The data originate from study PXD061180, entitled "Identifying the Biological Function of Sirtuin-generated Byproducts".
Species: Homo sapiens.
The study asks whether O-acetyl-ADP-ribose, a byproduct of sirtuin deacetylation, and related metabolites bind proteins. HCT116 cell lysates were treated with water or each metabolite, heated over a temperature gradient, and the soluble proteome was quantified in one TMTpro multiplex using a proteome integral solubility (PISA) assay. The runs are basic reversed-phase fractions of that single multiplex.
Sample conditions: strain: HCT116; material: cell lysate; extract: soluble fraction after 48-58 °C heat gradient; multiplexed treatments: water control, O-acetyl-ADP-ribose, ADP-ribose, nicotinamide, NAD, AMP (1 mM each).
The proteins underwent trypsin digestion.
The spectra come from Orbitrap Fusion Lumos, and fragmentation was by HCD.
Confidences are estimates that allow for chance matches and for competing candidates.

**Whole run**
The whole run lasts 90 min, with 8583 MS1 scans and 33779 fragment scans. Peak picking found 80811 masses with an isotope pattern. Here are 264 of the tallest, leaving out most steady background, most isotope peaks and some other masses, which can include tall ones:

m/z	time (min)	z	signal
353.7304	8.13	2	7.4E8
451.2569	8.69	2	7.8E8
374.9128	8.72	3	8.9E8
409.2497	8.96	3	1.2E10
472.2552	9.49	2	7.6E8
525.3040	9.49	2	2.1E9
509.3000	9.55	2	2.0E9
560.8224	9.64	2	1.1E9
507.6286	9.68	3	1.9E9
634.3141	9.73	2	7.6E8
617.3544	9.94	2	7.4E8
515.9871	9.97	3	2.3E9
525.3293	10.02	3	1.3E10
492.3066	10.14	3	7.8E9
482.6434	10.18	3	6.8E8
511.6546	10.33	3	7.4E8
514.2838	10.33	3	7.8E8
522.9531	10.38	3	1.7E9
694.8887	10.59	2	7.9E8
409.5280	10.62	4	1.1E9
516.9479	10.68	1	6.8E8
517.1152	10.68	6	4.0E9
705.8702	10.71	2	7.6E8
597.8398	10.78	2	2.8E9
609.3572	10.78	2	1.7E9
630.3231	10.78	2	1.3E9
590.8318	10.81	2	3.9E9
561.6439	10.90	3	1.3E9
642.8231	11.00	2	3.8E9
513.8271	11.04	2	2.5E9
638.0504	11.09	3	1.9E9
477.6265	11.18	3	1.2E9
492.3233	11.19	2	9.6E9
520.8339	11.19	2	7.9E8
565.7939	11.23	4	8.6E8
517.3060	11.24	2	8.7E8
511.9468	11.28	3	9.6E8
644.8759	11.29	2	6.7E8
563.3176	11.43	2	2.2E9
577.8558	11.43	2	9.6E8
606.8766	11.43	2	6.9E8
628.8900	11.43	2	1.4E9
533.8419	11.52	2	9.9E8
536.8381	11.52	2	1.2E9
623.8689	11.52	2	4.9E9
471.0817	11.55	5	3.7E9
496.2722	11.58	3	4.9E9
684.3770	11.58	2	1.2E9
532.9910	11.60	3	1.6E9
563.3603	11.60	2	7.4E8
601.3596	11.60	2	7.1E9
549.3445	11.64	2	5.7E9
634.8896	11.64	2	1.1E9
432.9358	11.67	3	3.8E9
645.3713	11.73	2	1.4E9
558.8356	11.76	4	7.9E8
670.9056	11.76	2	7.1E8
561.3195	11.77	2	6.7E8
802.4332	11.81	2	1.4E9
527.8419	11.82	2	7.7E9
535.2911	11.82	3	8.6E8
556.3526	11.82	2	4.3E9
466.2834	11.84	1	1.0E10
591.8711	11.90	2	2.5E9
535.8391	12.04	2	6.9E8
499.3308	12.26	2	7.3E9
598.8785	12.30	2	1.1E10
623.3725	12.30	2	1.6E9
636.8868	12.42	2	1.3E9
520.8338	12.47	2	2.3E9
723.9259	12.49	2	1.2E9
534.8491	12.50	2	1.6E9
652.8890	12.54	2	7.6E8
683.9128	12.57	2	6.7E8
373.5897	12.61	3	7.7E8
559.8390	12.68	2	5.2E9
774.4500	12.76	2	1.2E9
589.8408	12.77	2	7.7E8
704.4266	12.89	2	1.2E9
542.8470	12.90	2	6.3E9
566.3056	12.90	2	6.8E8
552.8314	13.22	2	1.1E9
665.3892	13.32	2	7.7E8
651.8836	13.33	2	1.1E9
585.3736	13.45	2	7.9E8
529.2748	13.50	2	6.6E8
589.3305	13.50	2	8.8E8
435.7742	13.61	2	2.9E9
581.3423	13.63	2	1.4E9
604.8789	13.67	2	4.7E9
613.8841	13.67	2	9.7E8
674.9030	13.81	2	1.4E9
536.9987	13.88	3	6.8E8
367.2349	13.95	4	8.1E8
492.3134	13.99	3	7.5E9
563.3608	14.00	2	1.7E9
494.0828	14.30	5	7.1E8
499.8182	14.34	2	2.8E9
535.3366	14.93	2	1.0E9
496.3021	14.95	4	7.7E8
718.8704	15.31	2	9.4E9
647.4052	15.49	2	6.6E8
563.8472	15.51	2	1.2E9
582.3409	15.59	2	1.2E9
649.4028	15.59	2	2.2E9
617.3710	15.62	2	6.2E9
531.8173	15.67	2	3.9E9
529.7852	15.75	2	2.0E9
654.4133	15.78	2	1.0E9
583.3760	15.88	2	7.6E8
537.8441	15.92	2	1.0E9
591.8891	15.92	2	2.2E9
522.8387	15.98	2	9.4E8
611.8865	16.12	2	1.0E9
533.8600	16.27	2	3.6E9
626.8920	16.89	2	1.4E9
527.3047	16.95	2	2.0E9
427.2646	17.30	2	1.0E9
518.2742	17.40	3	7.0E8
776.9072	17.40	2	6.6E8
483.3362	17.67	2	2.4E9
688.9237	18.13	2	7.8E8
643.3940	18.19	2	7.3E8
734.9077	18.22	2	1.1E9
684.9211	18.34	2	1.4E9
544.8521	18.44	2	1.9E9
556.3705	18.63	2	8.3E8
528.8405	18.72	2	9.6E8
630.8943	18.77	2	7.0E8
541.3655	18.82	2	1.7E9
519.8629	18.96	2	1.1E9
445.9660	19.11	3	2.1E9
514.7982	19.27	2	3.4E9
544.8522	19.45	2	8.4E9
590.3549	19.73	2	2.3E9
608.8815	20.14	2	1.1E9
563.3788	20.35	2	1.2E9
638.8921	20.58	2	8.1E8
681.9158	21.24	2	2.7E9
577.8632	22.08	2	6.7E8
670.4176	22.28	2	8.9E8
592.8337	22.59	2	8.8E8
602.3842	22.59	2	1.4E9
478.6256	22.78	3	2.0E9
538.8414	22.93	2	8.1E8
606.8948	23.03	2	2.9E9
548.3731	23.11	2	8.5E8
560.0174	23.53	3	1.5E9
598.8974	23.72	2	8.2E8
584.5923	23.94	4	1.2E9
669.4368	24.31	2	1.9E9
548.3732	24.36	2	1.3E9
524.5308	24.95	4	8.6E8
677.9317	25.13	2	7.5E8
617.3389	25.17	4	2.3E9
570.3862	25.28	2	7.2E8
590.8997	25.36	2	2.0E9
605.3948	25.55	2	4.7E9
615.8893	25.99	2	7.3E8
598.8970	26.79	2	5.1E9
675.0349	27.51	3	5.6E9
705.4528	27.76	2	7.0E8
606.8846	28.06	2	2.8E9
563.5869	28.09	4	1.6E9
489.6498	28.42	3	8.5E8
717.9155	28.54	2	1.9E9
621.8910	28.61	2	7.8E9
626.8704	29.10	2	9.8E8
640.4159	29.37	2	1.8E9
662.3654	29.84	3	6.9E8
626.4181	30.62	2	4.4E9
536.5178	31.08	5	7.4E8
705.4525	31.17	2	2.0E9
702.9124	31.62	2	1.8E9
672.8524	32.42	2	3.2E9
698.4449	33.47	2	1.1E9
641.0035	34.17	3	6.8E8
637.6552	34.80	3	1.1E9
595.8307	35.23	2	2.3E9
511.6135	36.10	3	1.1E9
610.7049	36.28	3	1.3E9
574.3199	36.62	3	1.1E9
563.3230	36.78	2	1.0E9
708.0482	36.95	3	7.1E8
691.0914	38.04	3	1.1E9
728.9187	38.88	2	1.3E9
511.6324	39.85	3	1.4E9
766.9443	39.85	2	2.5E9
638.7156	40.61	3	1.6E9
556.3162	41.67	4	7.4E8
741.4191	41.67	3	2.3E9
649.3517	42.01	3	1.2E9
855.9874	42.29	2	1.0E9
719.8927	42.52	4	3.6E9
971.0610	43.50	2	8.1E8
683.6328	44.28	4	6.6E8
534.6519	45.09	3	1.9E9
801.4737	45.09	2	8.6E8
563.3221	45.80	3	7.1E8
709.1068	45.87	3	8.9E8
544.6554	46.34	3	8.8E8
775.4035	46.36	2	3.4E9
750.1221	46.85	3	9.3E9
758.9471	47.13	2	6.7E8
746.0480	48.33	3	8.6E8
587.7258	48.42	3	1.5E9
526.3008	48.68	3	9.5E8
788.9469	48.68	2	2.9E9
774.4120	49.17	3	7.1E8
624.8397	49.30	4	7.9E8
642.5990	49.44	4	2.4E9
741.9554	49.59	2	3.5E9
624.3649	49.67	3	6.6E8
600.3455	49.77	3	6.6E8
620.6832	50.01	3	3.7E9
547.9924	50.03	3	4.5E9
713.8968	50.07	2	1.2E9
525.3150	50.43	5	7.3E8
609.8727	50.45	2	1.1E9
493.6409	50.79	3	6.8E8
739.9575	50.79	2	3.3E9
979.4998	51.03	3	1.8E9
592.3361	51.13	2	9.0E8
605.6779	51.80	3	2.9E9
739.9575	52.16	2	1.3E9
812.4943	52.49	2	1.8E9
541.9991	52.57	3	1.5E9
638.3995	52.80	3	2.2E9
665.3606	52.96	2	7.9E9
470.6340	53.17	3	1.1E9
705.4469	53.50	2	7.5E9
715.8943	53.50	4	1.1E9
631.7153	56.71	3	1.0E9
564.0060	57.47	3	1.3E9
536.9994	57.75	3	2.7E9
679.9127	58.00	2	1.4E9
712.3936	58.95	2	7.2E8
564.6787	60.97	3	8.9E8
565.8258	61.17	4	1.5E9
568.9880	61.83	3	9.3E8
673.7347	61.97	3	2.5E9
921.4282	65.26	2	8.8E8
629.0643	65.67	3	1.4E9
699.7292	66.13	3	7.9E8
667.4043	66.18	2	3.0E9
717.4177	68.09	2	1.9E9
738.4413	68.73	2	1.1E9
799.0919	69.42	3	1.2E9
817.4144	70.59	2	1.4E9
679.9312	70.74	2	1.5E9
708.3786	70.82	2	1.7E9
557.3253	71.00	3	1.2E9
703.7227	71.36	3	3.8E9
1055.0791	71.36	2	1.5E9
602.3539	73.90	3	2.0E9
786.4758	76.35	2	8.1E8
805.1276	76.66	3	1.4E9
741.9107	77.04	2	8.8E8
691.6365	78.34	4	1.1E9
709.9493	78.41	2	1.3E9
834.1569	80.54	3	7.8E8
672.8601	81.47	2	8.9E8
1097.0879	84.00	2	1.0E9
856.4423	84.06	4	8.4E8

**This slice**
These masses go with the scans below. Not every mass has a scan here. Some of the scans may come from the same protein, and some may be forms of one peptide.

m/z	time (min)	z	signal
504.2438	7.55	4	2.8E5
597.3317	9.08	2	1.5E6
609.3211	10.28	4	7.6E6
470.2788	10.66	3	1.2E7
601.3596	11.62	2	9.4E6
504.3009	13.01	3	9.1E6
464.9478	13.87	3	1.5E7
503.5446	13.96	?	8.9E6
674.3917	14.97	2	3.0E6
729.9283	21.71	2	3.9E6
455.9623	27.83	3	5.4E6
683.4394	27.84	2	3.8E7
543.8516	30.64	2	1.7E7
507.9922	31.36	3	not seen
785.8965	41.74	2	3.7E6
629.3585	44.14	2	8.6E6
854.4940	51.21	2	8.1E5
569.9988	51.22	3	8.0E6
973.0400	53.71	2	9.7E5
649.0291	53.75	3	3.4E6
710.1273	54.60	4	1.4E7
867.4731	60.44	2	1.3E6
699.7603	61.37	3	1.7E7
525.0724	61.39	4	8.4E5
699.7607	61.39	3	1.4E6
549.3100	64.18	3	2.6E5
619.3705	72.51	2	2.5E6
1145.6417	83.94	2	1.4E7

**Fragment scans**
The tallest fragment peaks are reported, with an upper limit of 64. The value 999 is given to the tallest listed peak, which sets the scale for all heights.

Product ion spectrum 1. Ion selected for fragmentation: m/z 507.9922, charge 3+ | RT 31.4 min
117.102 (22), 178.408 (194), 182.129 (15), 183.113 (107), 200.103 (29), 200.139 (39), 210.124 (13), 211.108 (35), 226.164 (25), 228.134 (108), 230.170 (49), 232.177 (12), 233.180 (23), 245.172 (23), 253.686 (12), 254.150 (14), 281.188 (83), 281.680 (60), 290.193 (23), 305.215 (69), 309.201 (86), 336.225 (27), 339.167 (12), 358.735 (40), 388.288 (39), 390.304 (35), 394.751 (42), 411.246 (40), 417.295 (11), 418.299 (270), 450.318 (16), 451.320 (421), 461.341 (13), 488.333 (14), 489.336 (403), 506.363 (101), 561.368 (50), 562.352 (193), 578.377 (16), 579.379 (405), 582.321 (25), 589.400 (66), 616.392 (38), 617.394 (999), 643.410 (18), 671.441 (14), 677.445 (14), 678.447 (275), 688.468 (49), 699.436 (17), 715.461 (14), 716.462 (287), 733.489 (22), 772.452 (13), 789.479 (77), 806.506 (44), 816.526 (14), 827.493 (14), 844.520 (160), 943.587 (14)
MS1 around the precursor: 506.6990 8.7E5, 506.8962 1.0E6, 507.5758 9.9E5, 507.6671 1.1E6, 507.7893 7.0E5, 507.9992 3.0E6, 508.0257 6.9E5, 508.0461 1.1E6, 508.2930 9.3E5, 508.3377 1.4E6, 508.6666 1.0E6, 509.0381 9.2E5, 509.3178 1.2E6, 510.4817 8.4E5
Fragment matches: [(451.320, "y1"), (226.164, "y1²⁺"), (579.379, "y2"), (290.193, "y2²⁺"), (678.447, "y3"), (806.506, "y4"), (418.299, "b1"), (489.336, "b2"), (617.394, "b3"), (716.462, "b4"), (844.520, "b5"), (943.587, "b6"), (561.368, "y2-H2O"), (562.352, "y2-NH3"), (281.680, "y2-NH3²⁺"), (789.479, "y4-NH3"), (699.436, "b4-NH3"), (827.493, "b5-NH3"), (390.304, "a1"), (461.341, "a2"), (589.400, "a3"), (688.468, "a4"), (816.526, "a5"), (200.103, "int(AQ)"), (200.139, "int(QV-CO)"), (228.134, "int(QV)"), (305.215, "tag ion")]
Top candidate: [TMTpro]-LAQVQVQK[TMTpro]
Certainty: very high, 99%

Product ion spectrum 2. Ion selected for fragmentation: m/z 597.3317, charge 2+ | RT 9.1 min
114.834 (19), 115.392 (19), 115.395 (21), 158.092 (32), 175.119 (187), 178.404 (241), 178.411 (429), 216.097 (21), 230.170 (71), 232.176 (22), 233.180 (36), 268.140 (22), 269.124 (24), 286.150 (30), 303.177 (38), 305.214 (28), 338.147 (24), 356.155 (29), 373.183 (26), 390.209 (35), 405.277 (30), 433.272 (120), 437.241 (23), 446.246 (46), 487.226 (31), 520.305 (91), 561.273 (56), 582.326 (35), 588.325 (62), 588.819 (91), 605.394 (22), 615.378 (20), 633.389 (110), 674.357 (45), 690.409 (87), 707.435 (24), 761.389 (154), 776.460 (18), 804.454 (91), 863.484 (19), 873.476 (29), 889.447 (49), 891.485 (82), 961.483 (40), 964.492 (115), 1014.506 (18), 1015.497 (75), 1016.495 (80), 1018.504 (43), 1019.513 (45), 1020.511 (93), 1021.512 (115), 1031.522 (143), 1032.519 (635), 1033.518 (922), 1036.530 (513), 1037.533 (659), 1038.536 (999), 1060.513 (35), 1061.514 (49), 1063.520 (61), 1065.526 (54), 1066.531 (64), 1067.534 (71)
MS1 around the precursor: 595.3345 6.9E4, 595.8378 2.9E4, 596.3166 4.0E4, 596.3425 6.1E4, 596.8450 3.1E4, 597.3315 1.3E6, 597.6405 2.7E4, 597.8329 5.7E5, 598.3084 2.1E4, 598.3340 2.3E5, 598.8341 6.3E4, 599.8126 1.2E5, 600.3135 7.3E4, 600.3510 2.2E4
Fragment matches: [(175.119, "y1"), (303.177, "y2"), (390.209, "y3"), (561.273, "y5"), (674.357, "y6"), (761.389, "y7"), (433.272, "b1"), (520.305, "b2"), (633.389, "b3"), (690.409, "b4"), (804.454, "b5"), (891.485, "b6"), (158.092, "y1-NH3"), (286.150, "y2-NH3"), (373.183, "y3-NH3"), (487.226, "y4-NH3"), (615.378, "b3-H2O"), (873.476, "b6-H2O"), (405.277, "a1"), (605.394, "a3"), (776.460, "a5"), (863.484, "a6"), (588.325, "parent-H2O²⁺"), (588.819, "parent-NH3²⁺"), (305.214, "tag ion")]
Top candidate: [TMTpro]-QSLGNSQR
Certainty: very high, 99%

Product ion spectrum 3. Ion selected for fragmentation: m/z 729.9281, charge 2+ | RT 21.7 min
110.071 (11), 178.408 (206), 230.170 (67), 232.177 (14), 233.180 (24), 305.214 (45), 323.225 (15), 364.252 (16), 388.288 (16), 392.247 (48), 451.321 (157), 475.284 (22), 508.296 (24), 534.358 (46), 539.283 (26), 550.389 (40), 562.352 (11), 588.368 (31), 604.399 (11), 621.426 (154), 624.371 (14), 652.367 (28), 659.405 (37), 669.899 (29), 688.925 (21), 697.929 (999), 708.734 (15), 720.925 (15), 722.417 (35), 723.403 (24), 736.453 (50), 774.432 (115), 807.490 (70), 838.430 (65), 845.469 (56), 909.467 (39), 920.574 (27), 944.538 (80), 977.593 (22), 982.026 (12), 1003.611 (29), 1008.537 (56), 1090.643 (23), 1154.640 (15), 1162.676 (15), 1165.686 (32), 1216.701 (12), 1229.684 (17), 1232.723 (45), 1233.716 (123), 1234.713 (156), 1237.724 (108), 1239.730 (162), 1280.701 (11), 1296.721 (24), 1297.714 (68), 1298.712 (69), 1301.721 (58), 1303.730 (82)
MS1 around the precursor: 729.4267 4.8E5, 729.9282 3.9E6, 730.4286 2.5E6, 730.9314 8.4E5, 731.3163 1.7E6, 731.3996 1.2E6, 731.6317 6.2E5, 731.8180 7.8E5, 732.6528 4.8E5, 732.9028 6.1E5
Fragment matches: [(451.321, "y1"), (550.389, "y2"), (621.426, "y3"), (736.453, "y4"), (807.490, "y5"), (920.574, "y6"), (392.247, "b1"), (539.283, "b2"), (652.367, "b3"), (723.403, "b4"), (838.430, "b5"), (909.467, "b6"), (1008.537, "b7"), (604.399, "y3-NH3"), (1003.611, "y7-CH4SO"), (475.284, "b2-CH4SO"), (588.368, "b3-CH4SO"), (659.405, "b4-CH4SO"), (774.432, "b5-CH4SO"), (845.469, "b6-CH4SO"), (944.538, "b7-CH4SO"), (364.252, "a1"), (624.371, "a3"), (697.929, "parent-CH4SO²⁺"), (720.925, "parent-H2O²⁺"), (305.214, "tag ion")]
Top candidate: [TMTpro]-SM[Oxidation]IADAVK[TMTpro]
Certainty: very high, 99%

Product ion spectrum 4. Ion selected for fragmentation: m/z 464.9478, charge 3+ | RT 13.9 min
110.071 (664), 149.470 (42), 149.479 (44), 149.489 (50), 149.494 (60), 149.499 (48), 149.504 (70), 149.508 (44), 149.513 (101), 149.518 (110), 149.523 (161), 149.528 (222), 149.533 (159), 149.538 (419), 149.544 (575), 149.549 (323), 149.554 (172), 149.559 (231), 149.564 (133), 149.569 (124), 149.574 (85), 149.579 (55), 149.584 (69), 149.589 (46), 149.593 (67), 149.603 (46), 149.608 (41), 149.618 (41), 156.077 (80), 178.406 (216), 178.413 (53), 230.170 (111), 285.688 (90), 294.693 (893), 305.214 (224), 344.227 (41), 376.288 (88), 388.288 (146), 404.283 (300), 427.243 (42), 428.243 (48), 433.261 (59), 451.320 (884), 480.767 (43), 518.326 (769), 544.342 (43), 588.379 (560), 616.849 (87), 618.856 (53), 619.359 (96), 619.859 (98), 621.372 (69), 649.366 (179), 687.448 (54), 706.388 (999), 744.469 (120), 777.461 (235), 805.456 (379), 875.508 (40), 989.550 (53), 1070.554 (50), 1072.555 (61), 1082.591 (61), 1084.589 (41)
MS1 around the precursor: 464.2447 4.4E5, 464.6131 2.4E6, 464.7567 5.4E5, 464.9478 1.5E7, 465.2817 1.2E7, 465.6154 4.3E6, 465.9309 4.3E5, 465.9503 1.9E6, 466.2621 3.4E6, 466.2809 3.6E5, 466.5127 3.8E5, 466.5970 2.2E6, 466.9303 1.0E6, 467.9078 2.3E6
Fragment matches: [(451.320, "y1"), (588.379, "y2"), (294.693, "y2²⁺"), (687.448, "y3"), (344.227, "y3²⁺"), (744.469, "y4"), (875.508, "y5"), (989.550, "y6"), (404.283, "b1"), (518.326, "b2"), (649.366, "b3"), (706.388, "b4"), (805.456, "b5"), (376.288, "a1"), (621.372, "a3"), (777.461, "a5"), (110.071, "imm. H"), (305.214, "tag ion")]
Top candidate: [TMTpro]-VNMGVHK[TMTpro]
Certainty: very high, 99%

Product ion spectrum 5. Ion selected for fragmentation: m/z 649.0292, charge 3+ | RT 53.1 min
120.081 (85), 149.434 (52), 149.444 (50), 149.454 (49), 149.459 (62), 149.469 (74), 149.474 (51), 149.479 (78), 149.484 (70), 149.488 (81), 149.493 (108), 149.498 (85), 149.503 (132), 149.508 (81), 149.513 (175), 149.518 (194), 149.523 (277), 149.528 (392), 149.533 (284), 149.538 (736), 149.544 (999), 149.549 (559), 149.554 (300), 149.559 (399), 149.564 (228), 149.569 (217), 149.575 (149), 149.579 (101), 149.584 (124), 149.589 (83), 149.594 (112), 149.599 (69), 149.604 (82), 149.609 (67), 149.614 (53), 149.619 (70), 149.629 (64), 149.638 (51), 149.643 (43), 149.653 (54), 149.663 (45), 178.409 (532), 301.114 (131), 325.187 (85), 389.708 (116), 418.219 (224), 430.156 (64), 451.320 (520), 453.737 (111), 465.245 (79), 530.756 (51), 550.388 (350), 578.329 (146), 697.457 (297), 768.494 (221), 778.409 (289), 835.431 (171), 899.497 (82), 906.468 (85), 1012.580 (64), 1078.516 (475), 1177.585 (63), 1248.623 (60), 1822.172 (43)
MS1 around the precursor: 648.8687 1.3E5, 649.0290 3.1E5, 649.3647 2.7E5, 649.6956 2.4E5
Fragment matches: [(451.320, "y1"), (550.388, "y2"), (697.457, "y3"), (768.494, "y4"), (465.245, "b1"), (578.329, "b2"), (778.409, "b4"), (835.431, "b5"), (906.468, "b6"), (1078.516, "b8"), (1177.585, "b9"), (1248.623, "b10"), (301.114, "int(GAGD)"), (120.081, "imm. F")]
Top candidate: [TMTpro]-C[Carbamidomethyl]LAEGAGDVAFVK[TMTpro]
Certainty: very high, 99%

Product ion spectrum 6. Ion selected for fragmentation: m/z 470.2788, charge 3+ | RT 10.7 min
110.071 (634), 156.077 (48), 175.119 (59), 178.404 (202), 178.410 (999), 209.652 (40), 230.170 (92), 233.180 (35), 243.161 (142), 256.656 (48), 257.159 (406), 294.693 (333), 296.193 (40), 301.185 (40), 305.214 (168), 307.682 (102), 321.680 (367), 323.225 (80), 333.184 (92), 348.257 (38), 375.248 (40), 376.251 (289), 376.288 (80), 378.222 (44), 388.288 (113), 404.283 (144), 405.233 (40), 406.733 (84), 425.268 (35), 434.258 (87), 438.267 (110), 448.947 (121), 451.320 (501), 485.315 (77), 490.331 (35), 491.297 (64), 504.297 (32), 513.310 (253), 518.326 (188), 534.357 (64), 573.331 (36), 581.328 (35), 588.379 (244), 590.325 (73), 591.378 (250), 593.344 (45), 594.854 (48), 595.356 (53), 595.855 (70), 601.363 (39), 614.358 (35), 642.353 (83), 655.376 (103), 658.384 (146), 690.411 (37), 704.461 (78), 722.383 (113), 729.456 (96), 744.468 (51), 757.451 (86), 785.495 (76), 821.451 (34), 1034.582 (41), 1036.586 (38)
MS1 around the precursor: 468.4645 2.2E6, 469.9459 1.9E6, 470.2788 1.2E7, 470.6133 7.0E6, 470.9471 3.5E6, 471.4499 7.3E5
Relative to scan 4, this peptide measures about 15.99 Da heavier. Shared peaks include scan 4's b1, b2, y1, y2, y2²⁺ and y4. Shifted by that mass: that scan's b4 to 722.383, b5 to 821.451.
Fragment matches: [(451.320, "y1"), (588.379, "y2"), (294.693, "y2²⁺"), (744.468, "y4"), (404.283, "b1"), (518.326, "b2"), (722.383, "b4"), (821.451, "b5"), (601.363, "b3-CH4SO"), (658.384, "b4-CH4SO"), (757.451, "b5-CH4SO"), (376.288, "a1"), (490.331, "a2"), (448.947, "parent-CH4SO³⁺"), (110.071, "imm. H"), (305.214, "tag ion")]
Top candidate: [TMTpro]-VNM[Oxidation]GVHK[TMTpro]
Certainty: very high, 99%

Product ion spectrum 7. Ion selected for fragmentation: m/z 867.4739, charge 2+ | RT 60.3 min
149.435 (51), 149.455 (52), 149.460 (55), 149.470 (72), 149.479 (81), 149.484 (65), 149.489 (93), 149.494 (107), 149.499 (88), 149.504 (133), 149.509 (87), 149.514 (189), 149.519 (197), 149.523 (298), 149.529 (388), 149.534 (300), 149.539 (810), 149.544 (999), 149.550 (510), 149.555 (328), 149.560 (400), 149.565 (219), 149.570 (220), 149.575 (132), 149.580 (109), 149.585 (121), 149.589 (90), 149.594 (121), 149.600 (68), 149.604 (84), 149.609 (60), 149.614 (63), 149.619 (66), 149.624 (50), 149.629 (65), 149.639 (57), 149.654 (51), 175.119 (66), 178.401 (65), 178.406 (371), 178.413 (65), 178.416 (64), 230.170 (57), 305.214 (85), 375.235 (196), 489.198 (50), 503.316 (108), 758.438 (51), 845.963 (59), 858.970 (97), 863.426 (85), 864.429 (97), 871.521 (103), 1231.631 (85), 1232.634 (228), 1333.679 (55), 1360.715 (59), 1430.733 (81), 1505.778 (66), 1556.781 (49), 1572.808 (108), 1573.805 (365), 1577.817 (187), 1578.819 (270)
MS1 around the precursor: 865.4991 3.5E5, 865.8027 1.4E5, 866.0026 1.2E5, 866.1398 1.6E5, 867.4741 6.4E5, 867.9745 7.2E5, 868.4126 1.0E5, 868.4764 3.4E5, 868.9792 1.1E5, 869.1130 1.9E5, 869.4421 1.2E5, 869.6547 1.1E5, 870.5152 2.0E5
Fragment matches: [(175.119, "y1"), (375.235, "y3"), (863.426, "y7"), (1231.631, "y11"), (503.316, "b2"), (758.438, "b5"), (871.521, "b6"), (305.214, "tag ion")]
Top candidate: [TMTpro]-PTPTGIPEFDLSR
Certainty: moderate, 65%

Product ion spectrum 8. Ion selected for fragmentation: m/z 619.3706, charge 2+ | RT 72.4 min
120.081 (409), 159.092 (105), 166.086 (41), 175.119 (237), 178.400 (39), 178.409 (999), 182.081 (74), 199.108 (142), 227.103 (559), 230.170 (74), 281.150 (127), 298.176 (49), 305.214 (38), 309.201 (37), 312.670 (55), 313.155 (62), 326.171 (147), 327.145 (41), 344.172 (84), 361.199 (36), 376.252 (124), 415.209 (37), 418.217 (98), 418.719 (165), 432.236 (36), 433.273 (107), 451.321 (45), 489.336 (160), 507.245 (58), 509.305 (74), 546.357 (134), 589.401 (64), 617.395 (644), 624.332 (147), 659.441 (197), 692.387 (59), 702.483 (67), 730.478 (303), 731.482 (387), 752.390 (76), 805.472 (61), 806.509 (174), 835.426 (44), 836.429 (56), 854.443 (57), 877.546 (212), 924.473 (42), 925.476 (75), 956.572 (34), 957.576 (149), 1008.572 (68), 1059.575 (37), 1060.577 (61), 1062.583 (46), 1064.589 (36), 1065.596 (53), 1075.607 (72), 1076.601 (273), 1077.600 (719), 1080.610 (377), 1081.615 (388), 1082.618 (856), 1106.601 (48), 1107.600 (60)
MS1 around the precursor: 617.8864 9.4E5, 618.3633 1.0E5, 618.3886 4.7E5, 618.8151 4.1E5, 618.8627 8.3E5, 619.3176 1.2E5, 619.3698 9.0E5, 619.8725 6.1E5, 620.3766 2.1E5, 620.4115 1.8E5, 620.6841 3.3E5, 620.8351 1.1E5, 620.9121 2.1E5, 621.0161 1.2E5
Fragment matches: [(175.119, "y1"), (361.199, "y2"), (432.236, "y3"), (692.387, "y5"), (805.472, "y6"), (433.273, "b1"), (546.357, "b2"), (659.441, "b3"), (806.509, "b4"), (877.546, "b5"), (344.172, "y2-NH3"), (415.209, "y3-NH3"), (120.081, "imm. F"), (159.092, "imm. W"), (305.214, "tag ion")]
Top candidate: [TMTpro]-QLLFAWR
Certainty: very high, 99%

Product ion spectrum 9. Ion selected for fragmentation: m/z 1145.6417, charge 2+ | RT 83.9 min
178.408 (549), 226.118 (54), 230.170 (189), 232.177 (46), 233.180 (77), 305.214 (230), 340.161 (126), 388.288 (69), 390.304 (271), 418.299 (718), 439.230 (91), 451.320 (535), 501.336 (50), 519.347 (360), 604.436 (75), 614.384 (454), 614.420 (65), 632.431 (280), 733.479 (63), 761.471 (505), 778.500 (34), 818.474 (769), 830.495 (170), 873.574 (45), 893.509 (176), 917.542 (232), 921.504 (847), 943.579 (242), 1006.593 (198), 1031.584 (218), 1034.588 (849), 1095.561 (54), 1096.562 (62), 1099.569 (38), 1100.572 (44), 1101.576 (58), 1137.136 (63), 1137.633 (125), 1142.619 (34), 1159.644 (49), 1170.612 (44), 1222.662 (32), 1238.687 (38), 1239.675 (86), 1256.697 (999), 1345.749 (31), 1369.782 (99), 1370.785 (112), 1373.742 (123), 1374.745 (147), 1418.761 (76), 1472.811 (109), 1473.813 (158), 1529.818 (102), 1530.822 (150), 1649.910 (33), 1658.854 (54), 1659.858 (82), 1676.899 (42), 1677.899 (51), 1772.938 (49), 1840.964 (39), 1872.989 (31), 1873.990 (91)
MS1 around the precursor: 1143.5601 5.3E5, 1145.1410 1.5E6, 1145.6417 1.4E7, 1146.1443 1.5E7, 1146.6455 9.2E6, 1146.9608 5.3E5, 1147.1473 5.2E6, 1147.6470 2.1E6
Fragment matches: [(451.320, "y1"), (614.384, "y2"), (818.474, "y4"), (917.542, "y5"), (1031.584, "y6"), (1159.644, "y7"), (1256.697, "y8"), (1369.782, "y9"), (1658.854, "y11"), (1872.989, "y13"), (418.299, "b1"), (519.347, "b2"), (632.431, "b3"), (761.471, "b4"), (921.504, "b5"), (1034.588, "b6"), (1373.742, "b9"), (1472.811, "b10"), (1676.899, "b12"), (1142.619, "y7-NH3"), (1239.675, "y8-NH3"), (501.336, "b2-H2O"), (614.420, "b3-H2O"), (390.304, "a1"), (604.436, "a3"), (733.479, "a4"), (893.509, "a5"), (1006.593, "a6"), (1345.749, "a9"), (1137.136, "parent-NH3²⁺"), (226.118, "int(PQ)"), (340.161, "int(PQN)"), (439.230, "int(PQNV)"), (305.214, "tag ion"), (1137.633, "parent-NH3²⁺+i"), (1370.785, "y9+i"), (1374.745, "b9+i"), (1473.813, "b10+i"), (1659.858, "y11+i"), (1677.899, "b12+i")]
Top candidate: [TMTpro]-ITLEC[Carbamidomethyl]LPQNVGFYK[TMTpro]
Certainty: very high, 99%

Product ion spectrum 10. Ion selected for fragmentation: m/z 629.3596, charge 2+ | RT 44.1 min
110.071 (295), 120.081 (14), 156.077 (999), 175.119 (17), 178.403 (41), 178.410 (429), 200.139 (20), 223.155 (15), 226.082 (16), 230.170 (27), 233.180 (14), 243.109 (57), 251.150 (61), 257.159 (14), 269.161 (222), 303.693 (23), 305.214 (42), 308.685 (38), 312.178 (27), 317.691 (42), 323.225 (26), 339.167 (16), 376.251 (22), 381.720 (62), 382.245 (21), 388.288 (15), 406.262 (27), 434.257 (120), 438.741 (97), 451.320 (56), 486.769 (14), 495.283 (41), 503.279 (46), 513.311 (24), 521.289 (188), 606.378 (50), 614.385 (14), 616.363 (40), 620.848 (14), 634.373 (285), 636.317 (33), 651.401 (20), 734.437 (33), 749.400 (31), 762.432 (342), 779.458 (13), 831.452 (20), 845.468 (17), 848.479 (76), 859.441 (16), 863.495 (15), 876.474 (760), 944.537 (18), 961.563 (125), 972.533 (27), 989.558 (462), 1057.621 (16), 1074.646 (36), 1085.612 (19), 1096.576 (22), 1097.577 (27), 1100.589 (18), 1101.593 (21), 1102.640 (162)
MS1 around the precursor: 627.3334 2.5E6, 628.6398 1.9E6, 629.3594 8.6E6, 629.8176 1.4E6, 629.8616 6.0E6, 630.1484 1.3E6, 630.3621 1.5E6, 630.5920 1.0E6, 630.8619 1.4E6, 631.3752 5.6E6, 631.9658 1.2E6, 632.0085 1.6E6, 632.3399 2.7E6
Fragment matches: [(156.077, "y1"), (269.161, "y2"), (382.245, "y3"), (434.257, "b1"), (521.289, "b2"), (634.373, "b3"), (762.432, "b4"), (876.474, "b5"), (989.558, "b6"), (1102.640, "b7"), (251.150, "y2-H2O"), (503.279, "b2-H2O"), (616.363, "b3-H2O"), (859.441, "b5-NH3"), (972.533, "b6-NH3"), (1085.612, "b7-NH3"), (406.262, "a1"), (606.378, "a3"), (734.437, "a4"), (848.479, "a5"), (961.563, "a6"), (1074.646, "a7"), (620.848, "parent-NH3²⁺"), (243.109, "int(QN)"), (110.071, "imm. H"), (305.214, "tag ion")]
Top candidate: [TMTpro]-ESLQNLLH
Certainty: very high, 99%

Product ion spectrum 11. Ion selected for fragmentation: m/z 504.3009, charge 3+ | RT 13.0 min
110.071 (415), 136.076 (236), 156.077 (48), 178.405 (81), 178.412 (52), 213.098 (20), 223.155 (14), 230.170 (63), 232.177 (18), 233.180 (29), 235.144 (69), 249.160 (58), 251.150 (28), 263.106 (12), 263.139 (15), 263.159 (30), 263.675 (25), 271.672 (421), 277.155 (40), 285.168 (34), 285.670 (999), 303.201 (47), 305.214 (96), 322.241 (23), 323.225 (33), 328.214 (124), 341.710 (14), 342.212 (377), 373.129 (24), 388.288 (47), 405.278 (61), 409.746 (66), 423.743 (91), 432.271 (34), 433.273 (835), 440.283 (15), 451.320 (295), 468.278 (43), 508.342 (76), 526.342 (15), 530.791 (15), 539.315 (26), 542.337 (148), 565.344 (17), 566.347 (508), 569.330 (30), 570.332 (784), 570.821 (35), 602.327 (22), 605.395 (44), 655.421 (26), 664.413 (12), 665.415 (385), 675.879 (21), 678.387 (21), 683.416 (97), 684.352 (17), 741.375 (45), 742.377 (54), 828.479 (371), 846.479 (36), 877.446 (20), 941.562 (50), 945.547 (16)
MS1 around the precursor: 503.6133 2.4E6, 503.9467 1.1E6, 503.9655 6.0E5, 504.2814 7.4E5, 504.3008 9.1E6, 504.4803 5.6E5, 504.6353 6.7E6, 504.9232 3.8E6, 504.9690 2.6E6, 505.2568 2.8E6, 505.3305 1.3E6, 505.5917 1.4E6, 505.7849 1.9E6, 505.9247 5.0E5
Fragment matches: [(451.320, "y1"), (566.347, "y2"), (665.415, "y3"), (828.479, "y4"), (941.562, "y5"), (433.273, "b1"), (570.332, "b2"), (285.670, "b2²⁺"), (683.416, "b3"), (342.212, "b3²⁺"), (846.479, "b4"), (423.743, "b4²⁺"), (945.547, "b5"), (530.791, "b6²⁺"), (277.155, "b2-NH3²⁺"), (405.278, "a1"), (542.337, "a2"), (655.421, "a3"), (223.155, "int(HL-CO)"), (235.144, "int(YV-CO)"), (251.150, "int(HL)"), (263.139, "int(YV)"), (110.071, "imm. H"), (136.076, "imm. Y"), (305.214, "tag ion")]
Top candidate: [TMTpro]-QHLYVDK[TMTpro]
Certainty: very high, 99%

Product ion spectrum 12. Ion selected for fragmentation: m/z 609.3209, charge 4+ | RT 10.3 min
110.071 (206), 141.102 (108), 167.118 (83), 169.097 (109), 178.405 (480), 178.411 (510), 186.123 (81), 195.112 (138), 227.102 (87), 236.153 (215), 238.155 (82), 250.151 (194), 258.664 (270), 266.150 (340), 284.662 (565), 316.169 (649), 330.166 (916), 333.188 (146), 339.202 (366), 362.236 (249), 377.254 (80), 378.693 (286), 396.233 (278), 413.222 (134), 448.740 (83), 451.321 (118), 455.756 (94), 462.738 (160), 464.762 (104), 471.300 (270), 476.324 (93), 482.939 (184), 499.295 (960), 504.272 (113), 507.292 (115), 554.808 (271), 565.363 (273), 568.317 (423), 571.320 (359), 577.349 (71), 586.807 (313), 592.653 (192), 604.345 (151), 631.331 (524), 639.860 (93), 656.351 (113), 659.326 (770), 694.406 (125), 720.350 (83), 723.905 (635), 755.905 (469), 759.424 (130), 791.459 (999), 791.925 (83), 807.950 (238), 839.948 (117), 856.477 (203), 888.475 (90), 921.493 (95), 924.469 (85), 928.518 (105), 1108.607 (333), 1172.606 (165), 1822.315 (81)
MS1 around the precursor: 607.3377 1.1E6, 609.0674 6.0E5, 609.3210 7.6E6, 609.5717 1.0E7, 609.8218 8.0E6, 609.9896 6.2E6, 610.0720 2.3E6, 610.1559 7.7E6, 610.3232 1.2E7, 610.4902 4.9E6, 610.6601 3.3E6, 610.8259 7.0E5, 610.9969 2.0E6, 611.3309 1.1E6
Fragment matches: [(451.321, "y1"), (565.363, "y2"), (694.406, "y3"), (791.459, "y4"), (396.233, "y4²⁺"), (928.518, "y5"), (464.762, "y5²⁺"), (1172.606, "y7"), (586.807, "y7²⁺"), (755.905, "y10²⁺"), (504.272, "y10³⁺"), (839.948, "y12²⁺"), (888.475, "y13²⁺"), (592.653, "y13³⁺"), (362.236, "b1"), (499.295, "b2"), (250.151, "b2²⁺"), (659.326, "b3"), (330.166, "b3²⁺"), (378.693, "b4²⁺"), (924.469, "b6"), (462.738, "b6²⁺"), (455.756, "y5-H2O²⁺"), (1108.607, "y7-CH4SO"), (554.808, "y7-CH4SO²⁺"), (723.905, "y10-CH4SO²⁺"), (807.950, "y12-CH4SO²⁺"), (856.477, "y13-CH4SO²⁺"), (471.300, "a2"), (631.331, "a3"), (141.102, "int(PA-CO)"), (167.118, "int(PP-CO)"), (169.097, "int(PA)"), (195.112, "int(PP)"), (227.102, "int(PE)"), (266.150, "int(PPA)"), (339.202, "int(PAK[Acetyl])"), (507.292, "int(PAPAK[Acetyl])"), (604.345, "int(PPAPAK[Acetyl])"), (720.350, "int(PAK[Acetyl]PM[Oxidation]H)"), (110.071, "imm. H")]
Top candidate: [TMTpro]-GHC[Carbamidomethyl]PPAPAK[Acetyl]PM[Oxidation]HPENK[TMTpro]
Certainty: moderate, 80%

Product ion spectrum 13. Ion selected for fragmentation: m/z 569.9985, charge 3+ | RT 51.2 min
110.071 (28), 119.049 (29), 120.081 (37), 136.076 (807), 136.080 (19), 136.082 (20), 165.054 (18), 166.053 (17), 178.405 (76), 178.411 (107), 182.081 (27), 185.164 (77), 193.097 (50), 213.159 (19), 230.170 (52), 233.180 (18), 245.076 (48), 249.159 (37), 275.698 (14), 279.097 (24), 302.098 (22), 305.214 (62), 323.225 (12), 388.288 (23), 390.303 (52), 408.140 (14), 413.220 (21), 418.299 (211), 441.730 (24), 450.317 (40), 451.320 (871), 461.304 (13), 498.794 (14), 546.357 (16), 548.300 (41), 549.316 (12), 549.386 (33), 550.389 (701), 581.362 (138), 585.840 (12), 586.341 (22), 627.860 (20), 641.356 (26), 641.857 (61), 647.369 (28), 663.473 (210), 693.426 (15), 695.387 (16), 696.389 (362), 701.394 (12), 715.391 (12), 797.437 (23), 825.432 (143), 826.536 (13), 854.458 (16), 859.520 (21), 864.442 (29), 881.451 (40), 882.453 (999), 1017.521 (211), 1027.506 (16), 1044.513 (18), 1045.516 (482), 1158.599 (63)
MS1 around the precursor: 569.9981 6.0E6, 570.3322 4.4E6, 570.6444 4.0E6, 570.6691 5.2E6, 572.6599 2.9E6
Fragment matches: [(451.320, "y1"), (550.389, "y2"), (275.698, "y2²⁺"), (663.473, "y3"), (826.536, "y4"), (418.299, "b1"), (581.362, "b2"), (696.389, "b3"), (825.432, "b4"), (882.453, "b5"), (1045.516, "b6"), (1158.599, "b7"), (864.442, "b5-H2O"), (1027.506, "b6-H2O"), (390.303, "a1"), (797.437, "a4"), (854.458, "a5"), (1017.521, "a6"), (185.164, "int(LV-CO)"), (213.159, "int(LV)"), (245.076, "int(DE)"), (279.097, "int(YD)"), (302.098, "int(DEG)"), (408.140, "int(YDE)"), (136.076, "imm. Y"), (305.214, "tag ion")]
Top candidate: [TMTpro]-IYDEGYLVK[TMTpro]
Certainty: very high, 99%

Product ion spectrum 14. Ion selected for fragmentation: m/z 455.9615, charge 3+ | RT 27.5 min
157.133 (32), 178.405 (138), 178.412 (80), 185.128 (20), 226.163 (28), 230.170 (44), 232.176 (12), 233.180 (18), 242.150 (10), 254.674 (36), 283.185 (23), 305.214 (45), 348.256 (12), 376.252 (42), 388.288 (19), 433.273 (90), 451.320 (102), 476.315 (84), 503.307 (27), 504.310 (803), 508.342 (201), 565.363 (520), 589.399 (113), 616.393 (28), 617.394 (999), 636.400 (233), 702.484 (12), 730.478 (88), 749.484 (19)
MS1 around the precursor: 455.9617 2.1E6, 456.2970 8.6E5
Fragment matches: [(451.320, "y1"), (226.163, "y1²⁺"), (508.342, "y2"), (254.674, "y2²⁺"), (565.363, "y3"), (283.185, "y3²⁺"), (636.400, "y4"), (749.484, "y5"), (376.252, "b1"), (433.273, "b2"), (504.310, "b3"), (617.394, "b4"), (730.478, "b5"), (348.256, "a1"), (476.315, "a3"), (589.399, "a4"), (702.484, "a5"), (157.133, "int(AI-CO)"), (185.128, "int(AI)"), (242.150, "int(GAI)"), (305.214, "tag ion")]
Top candidate: [TMTpro]-AGAIIAGGK[TMTpro]
Certainty: very high, 99%

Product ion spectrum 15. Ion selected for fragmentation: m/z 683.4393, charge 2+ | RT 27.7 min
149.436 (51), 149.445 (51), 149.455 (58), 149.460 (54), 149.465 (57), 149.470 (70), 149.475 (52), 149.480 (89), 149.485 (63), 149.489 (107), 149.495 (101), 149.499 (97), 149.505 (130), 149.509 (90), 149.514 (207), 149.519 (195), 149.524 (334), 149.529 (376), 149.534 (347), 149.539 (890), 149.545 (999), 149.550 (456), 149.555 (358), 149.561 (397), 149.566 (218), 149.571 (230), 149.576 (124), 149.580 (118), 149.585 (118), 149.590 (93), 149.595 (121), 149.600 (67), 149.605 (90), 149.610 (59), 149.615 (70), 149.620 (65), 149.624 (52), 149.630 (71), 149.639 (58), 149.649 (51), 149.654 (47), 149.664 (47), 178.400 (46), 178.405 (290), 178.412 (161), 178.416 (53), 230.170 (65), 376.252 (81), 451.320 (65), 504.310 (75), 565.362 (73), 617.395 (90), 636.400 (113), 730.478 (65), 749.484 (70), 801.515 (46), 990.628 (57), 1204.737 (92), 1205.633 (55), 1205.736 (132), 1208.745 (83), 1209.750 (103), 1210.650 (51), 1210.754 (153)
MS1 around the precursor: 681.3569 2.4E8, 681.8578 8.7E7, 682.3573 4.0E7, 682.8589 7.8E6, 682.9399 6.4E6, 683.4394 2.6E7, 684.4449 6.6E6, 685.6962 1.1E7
Same neutral mass as scan 14, at another charge and at about the same time. The peaks in common include that scan's b1, b3, b4, b5, y1, y3, y4 and y5.
Fragment matches: [(451.320, "y1"), (565.362, "y3"), (636.400, "y4"), (749.484, "y5"), (990.628, "y8"), (376.252, "b1"), (504.310, "b3"), (617.395, "b4"), (730.478, "b5"), (801.515, "b6")]
Top candidate: [TMTpro]-AGAIIAGGK[TMTpro]
Certainty: moderate, 80%

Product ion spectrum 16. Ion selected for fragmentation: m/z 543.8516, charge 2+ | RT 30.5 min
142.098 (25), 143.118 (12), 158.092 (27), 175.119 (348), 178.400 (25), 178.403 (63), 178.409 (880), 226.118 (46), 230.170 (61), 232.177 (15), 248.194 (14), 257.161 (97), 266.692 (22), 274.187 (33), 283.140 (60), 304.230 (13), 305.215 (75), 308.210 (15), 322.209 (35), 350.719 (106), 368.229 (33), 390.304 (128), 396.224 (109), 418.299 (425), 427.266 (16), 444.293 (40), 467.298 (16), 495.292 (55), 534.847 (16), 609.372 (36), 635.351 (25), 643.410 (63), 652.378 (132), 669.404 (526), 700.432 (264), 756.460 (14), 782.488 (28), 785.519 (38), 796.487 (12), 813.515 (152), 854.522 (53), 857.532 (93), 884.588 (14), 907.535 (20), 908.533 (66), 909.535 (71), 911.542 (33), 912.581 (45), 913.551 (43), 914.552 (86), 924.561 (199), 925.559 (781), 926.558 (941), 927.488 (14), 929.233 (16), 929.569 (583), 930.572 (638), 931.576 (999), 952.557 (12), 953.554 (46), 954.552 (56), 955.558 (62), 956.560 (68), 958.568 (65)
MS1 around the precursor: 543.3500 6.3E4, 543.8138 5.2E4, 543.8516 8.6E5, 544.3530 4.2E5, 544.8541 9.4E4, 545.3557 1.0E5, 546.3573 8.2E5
Fragment matches: [(175.119, "y1"), (274.187, "y2"), (444.293, "y4"), (669.404, "y6"), (418.299, "b1"), (643.410, "b3"), (700.432, "b4"), (813.515, "b5"), (912.581, "b6"), (158.092, "y1-NH3"), (257.161, "y2-NH3"), (427.266, "y4-NH3"), (652.378, "y6-NH3"), (796.487, "b5-NH3"), (390.304, "a1"), (785.519, "a5"), (884.588, "a6"), (534.847, "parent-H2O²⁺"), (283.140, "int(PQG)"), (396.224, "int(PQGI)"), (495.292, "int(PQGIV)"), (305.215, "tag ion")]
Top candidate: [TMTpro]-LPQGIVR
Certainty: high, 95%

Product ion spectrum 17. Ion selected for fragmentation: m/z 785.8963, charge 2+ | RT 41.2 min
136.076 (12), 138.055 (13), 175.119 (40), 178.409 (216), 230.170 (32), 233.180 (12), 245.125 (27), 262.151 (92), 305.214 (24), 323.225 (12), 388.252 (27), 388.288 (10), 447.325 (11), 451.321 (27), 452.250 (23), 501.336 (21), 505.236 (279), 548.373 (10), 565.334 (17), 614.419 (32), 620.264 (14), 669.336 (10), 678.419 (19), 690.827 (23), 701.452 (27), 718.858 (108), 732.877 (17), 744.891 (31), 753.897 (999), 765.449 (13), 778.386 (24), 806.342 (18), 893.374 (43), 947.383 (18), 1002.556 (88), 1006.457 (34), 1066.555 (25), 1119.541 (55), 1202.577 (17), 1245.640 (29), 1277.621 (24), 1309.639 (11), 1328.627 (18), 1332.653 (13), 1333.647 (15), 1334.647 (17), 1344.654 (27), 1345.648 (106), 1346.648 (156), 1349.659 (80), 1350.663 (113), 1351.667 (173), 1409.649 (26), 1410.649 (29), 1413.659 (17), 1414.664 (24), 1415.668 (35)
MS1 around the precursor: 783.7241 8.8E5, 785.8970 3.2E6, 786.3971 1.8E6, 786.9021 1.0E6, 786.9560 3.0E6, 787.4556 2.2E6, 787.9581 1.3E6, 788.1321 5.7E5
Fragment matches: [(175.119, "y1"), (262.151, "y2"), (505.236, "y5"), (620.264, "y6"), (806.342, "y7"), (893.374, "y8"), (1006.457, "y9"), (1119.541, "y10"), (452.250, "b1"), (565.334, "b2"), (678.419, "b3"), (765.449, "b4"), (1066.555, "b6"), (1309.639, "b9"), (245.125, "y2-NH3"), (501.336, "b2-CH4SO"), (614.419, "b3-CH4SO"), (701.452, "b4-CH4SO"), (1002.556, "b6-CH4SO"), (1245.640, "b9-CH4SO"), (753.897, "parent-CH4SO²⁺"), (305.214, "tag ion")]
Top candidate: [TMTpro]-M[Oxidation]LLSWDGGESR
Certainty: very high, 99%

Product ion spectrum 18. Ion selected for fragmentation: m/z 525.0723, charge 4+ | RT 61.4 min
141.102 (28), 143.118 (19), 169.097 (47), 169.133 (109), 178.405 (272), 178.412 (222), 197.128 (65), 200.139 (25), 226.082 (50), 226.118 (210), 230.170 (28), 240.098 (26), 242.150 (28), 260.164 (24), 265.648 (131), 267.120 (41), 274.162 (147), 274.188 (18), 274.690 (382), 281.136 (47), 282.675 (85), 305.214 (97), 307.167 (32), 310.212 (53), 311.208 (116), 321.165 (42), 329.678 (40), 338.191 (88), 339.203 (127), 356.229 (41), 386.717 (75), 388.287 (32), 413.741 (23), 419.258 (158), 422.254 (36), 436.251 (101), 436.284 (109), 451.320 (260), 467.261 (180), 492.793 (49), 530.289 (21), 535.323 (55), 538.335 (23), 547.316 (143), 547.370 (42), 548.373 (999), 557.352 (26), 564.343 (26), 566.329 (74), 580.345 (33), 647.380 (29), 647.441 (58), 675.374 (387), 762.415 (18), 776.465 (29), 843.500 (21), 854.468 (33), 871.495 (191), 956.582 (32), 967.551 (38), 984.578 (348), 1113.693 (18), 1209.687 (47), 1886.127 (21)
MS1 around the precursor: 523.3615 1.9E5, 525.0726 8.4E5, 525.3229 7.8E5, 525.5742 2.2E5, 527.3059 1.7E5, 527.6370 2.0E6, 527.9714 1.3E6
Fragment matches: [(451.320, "y1"), (548.373, "y2"), (274.690, "y2²⁺"), (647.441, "y3"), (1113.693, "y8"), (557.352, "y8²⁺"), (419.258, "b1"), (547.316, "b2"), (675.374, "b3"), (871.495, "b5"), (984.578, "b6"), (1209.687, "b9"), (436.284, "y5-NH3²⁺"), (530.289, "b2-NH3"), (854.468, "b5-NH3"), (967.551, "b6-NH3"), (647.380, "a3"), (843.500, "a5"), (956.582, "a6"), (141.102, "int(PA-CO)"), (169.097, "int(PA)"), (169.133, "int(PV-CO)"), (197.128, "int(PV)"), (226.118, "int(QP)"), (242.150, "int(LQ)"), (310.212, "int(PVL)"), (339.203, "int(LPAG)"), (467.261, "int(PAGLQ)"), (535.323, "int(PVLPAG)"), (566.329, "int(PAGLQV)"), (305.214, "tag ion")]
Top candidate: [TMTpro]-NQQPVLPAGLQVPK[TMTpro]
Certainty: very high, 99%

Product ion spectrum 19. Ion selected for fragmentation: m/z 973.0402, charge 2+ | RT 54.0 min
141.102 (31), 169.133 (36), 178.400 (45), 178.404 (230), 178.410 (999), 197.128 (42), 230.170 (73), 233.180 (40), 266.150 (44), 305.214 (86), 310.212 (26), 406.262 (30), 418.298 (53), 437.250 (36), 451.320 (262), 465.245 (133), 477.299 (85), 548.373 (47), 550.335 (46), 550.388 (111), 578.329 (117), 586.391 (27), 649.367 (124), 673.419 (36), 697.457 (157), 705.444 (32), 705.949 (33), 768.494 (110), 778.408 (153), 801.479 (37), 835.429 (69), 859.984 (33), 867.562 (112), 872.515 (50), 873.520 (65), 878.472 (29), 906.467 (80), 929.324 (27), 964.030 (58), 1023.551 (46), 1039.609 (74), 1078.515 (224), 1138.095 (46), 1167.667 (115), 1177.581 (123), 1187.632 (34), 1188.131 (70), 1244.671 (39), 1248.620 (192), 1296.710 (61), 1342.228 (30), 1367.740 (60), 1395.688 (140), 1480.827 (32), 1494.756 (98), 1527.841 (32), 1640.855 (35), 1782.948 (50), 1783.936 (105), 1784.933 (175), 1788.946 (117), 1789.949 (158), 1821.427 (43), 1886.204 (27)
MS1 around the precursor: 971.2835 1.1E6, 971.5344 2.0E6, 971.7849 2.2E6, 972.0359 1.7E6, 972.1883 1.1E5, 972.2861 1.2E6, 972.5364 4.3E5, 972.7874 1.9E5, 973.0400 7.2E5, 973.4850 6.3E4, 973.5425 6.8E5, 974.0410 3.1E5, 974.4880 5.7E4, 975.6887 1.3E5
Same neutral mass as scan 5, at another charge. Recurring here: scan 5's b6, b8, b9, b10, y1, y2, y3 and y4.
Fragment matches: [(451.320, "y1"), (550.388, "y2"), (697.457, "y3"), (768.494, "y4"), (867.562, "y5"), (1039.609, "y7"), (1167.667, "y9"), (1296.710, "y10"), (1367.740, "y11"), (1480.827, "y12"), (465.245, "b1"), (578.329, "b2"), (649.367, "b3"), (778.408, "b4"), (835.429, "b5"), (906.467, "b6"), (1078.515, "b8"), (1177.581, "b9"), (1248.620, "b10"), (1395.688, "b11"), (1494.756, "b12"), (437.250, "a1"), (550.335, "a2"), (878.472, "a6"), (964.030, "parent-H2O²⁺"), (305.214, "tag ion")]
Top candidate: [TMTpro]-C[Carbamidomethyl]LAEGAGDVAFVK[TMTpro]
Certainty: very high, 99%

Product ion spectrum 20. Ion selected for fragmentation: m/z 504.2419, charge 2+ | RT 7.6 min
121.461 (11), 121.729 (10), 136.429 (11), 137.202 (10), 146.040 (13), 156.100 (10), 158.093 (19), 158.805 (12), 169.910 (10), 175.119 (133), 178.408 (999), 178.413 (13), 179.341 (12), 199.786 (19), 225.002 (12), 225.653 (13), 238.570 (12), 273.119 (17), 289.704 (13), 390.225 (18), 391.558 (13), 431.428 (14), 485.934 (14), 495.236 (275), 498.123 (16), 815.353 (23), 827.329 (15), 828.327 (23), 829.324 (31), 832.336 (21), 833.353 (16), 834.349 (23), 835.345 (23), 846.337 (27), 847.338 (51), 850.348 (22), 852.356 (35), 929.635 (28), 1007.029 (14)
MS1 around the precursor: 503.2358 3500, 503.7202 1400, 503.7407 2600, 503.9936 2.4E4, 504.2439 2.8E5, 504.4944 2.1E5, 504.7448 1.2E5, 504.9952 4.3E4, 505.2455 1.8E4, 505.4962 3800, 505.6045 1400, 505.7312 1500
Fragment matches: none made
Top candidate: unknown

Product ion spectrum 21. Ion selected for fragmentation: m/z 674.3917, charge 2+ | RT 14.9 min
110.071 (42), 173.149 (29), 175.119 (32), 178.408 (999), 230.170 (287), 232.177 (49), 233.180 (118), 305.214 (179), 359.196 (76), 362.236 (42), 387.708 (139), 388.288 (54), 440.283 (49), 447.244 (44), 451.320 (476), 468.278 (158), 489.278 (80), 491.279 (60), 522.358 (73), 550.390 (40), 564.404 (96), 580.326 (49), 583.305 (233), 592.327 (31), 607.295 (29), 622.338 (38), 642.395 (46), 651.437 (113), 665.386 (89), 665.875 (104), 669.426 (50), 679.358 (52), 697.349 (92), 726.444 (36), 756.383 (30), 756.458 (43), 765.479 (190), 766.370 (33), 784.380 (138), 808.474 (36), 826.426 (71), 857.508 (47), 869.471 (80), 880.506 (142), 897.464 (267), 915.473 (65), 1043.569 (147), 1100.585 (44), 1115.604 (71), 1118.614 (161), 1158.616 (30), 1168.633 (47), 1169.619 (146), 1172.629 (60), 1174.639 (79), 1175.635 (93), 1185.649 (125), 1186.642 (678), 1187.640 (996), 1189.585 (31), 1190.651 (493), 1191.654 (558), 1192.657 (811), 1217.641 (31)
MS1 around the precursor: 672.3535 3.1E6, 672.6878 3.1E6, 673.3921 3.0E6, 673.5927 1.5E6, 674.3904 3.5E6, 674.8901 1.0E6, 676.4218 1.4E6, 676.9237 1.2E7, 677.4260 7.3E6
Fragment matches: [(451.320, "y1"), (522.358, "y2"), (669.426, "y3"), (756.458, "y4"), (857.508, "y5"), (362.236, "b1"), (491.279, "b2"), (592.327, "b3"), (679.358, "b4"), (826.426, "b5"), (897.464, "b6"), (869.471, "a6"), (665.386, "parent-H2O²⁺"), (665.875, "parent-NH3²⁺"), (305.214, "tag ion")]
Top candidate: [TMTpro]-GETSFAK[TMTpro]
Certainty: high, 90%

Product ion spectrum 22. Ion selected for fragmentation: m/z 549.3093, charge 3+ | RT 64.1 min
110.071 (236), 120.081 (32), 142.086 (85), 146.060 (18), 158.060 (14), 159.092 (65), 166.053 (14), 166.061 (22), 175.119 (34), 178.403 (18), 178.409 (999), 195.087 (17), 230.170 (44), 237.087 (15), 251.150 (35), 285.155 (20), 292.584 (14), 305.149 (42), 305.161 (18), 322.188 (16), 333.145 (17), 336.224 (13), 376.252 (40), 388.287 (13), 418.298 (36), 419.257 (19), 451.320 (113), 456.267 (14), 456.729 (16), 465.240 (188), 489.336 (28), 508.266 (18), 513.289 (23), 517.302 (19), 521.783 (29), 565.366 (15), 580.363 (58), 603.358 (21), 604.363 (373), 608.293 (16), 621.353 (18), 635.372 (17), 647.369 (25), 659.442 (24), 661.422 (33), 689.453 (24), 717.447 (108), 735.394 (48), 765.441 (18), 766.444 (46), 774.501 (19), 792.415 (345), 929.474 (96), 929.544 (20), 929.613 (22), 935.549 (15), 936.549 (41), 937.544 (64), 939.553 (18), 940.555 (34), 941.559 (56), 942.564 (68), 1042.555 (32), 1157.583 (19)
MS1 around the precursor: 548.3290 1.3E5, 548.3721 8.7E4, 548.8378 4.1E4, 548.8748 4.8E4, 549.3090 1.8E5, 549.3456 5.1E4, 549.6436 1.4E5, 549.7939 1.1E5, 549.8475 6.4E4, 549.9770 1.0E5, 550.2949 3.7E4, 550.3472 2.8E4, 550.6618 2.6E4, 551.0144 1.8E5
Fragment matches: [(175.119, "y1"), (322.188, "y2"), (508.266, "y3"), (621.353, "y4"), (735.394, "y5"), (792.415, "y6"), (929.474, "y7"), (465.240, "y7²⁺"), (1042.555, "y8"), (521.783, "y8²⁺"), (1157.583, "y9"), (376.252, "b1"), (489.336, "b2"), (604.363, "b3"), (717.447, "b4"), (456.267, "b6²⁺"), (513.289, "b7²⁺"), (305.161, "y2-NH3"), (456.729, "y7-NH3²⁺"), (689.453, "a4"), (195.087, "int(HG)"), (251.150, "int(IH)"), (285.155, "int(GNL)"), (110.071, "imm. H"), (120.081, "imm. F"), (159.092, "imm. W")]
Top candidate: [TMTpro]-ALDIHGNLWFR
Certainty: very high, 99%

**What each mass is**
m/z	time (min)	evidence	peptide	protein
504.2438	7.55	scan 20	unassigned	-
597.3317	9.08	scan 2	[TMTpro]-QSLGNSQR	FAM91A1
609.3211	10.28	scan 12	[TMTpro]-GHC[Carbamidomethyl]PPAPAK[Acetyl]PM[Oxidation]HPENK[TMTpro] (uncertain)	BCL9L, if the peptide is right
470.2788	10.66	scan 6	[TMTpro]-VNM[Oxidation]GVHK[TMTpro]	FAM91A1
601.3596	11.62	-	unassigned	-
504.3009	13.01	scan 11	[TMTpro]-QHLYVDK[TMTpro]	SUCLG1
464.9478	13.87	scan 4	[TMTpro]-VNMGVHK[TMTpro]	FAM91A1
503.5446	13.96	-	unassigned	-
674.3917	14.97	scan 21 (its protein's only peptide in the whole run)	[TMTpro]-GETSFAK[TMTpro]	CEP350 (rests on one peptide)
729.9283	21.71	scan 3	[TMTpro]-SM[Oxidation]IADAVK[TMTpro]	IDH3B
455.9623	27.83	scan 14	[TMTpro]-AGAIIAGGK[TMTpro]	SUCLG1
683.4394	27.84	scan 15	[TMTpro]-AGAIIAGGK[TMTpro] (uncertain)	SUCLG1, if the peptide is right
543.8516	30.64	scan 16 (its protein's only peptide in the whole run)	[TMTpro]-LPQGIVR	SUPT4H1 (rests on one peptide)
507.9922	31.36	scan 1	[TMTpro]-LAQVQVQK[TMTpro]	EXOSC10
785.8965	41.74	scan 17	[TMTpro]-M[Oxidation]LLSWDGGESR	FAM91A1
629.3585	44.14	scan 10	[TMTpro]-ESLQNLLH	FAM91A1
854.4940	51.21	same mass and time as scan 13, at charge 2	[TMTpro]-IYDEGYLVK[TMTpro]	AARS1
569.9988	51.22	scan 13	[TMTpro]-IYDEGYLVK[TMTpro]	AARS1
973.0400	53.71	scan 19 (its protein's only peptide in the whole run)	[TMTpro]-C[Carbamidomethyl]LAEGAGDVAFVK[TMTpro]	MELTF (rests on one peptide)
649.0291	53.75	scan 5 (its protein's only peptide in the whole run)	[TMTpro]-C[Carbamidomethyl]LAEGAGDVAFVK[TMTpro]	MELTF (rests on one peptide)
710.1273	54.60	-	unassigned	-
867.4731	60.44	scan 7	[TMTpro]-PTPTGIPEFDLSR (uncertain)	BCL9L, if the peptide is right
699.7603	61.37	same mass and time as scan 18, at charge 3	[TMTpro]-NQQPVLPAGLQVPK[TMTpro]	EXOSC10
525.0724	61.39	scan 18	[TMTpro]-NQQPVLPAGLQVPK[TMTpro]	EXOSC10
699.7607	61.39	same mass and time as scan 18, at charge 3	[TMTpro]-NQQPVLPAGLQVPK[TMTpro]	EXOSC10
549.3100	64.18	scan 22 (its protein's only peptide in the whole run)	[TMTpro]-ALDIHGNLWFR	TECPR2 (rests on one peptide)
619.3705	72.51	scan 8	[TMTpro]-QLLFAWR	EXOSC10
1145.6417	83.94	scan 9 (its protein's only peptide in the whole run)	[TMTpro]-ITLEC[Carbamidomethyl]LPQNVGFYK[TMTpro]	GNPNAT1 (rests on one peptide)

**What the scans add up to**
- Scans 1, 8 and 18: 3 peptides of Exosome complex component 10 (EXOSC10, Q01780). These scans cover residues 137-150, 511-517 and 726-733 of its 885 residues.
- Scans 2, 4, 6, 10 and 17: 4 peptides of Protein FAM91A1 (FAM91A1, Q658Y4). These scans cover residues 24-31, 329-339, 632-638 and 753-760 of its 838 residues.
- Scans 11 and 14: 2 peptides of Succinate--CoA ligase [ADP/GDP-forming] subunit alpha, mitochondrial (SUCLG1, P53597). These scans cover residues 48-54 and 300-308 of its 346 residues. Scan 15 may belong here too.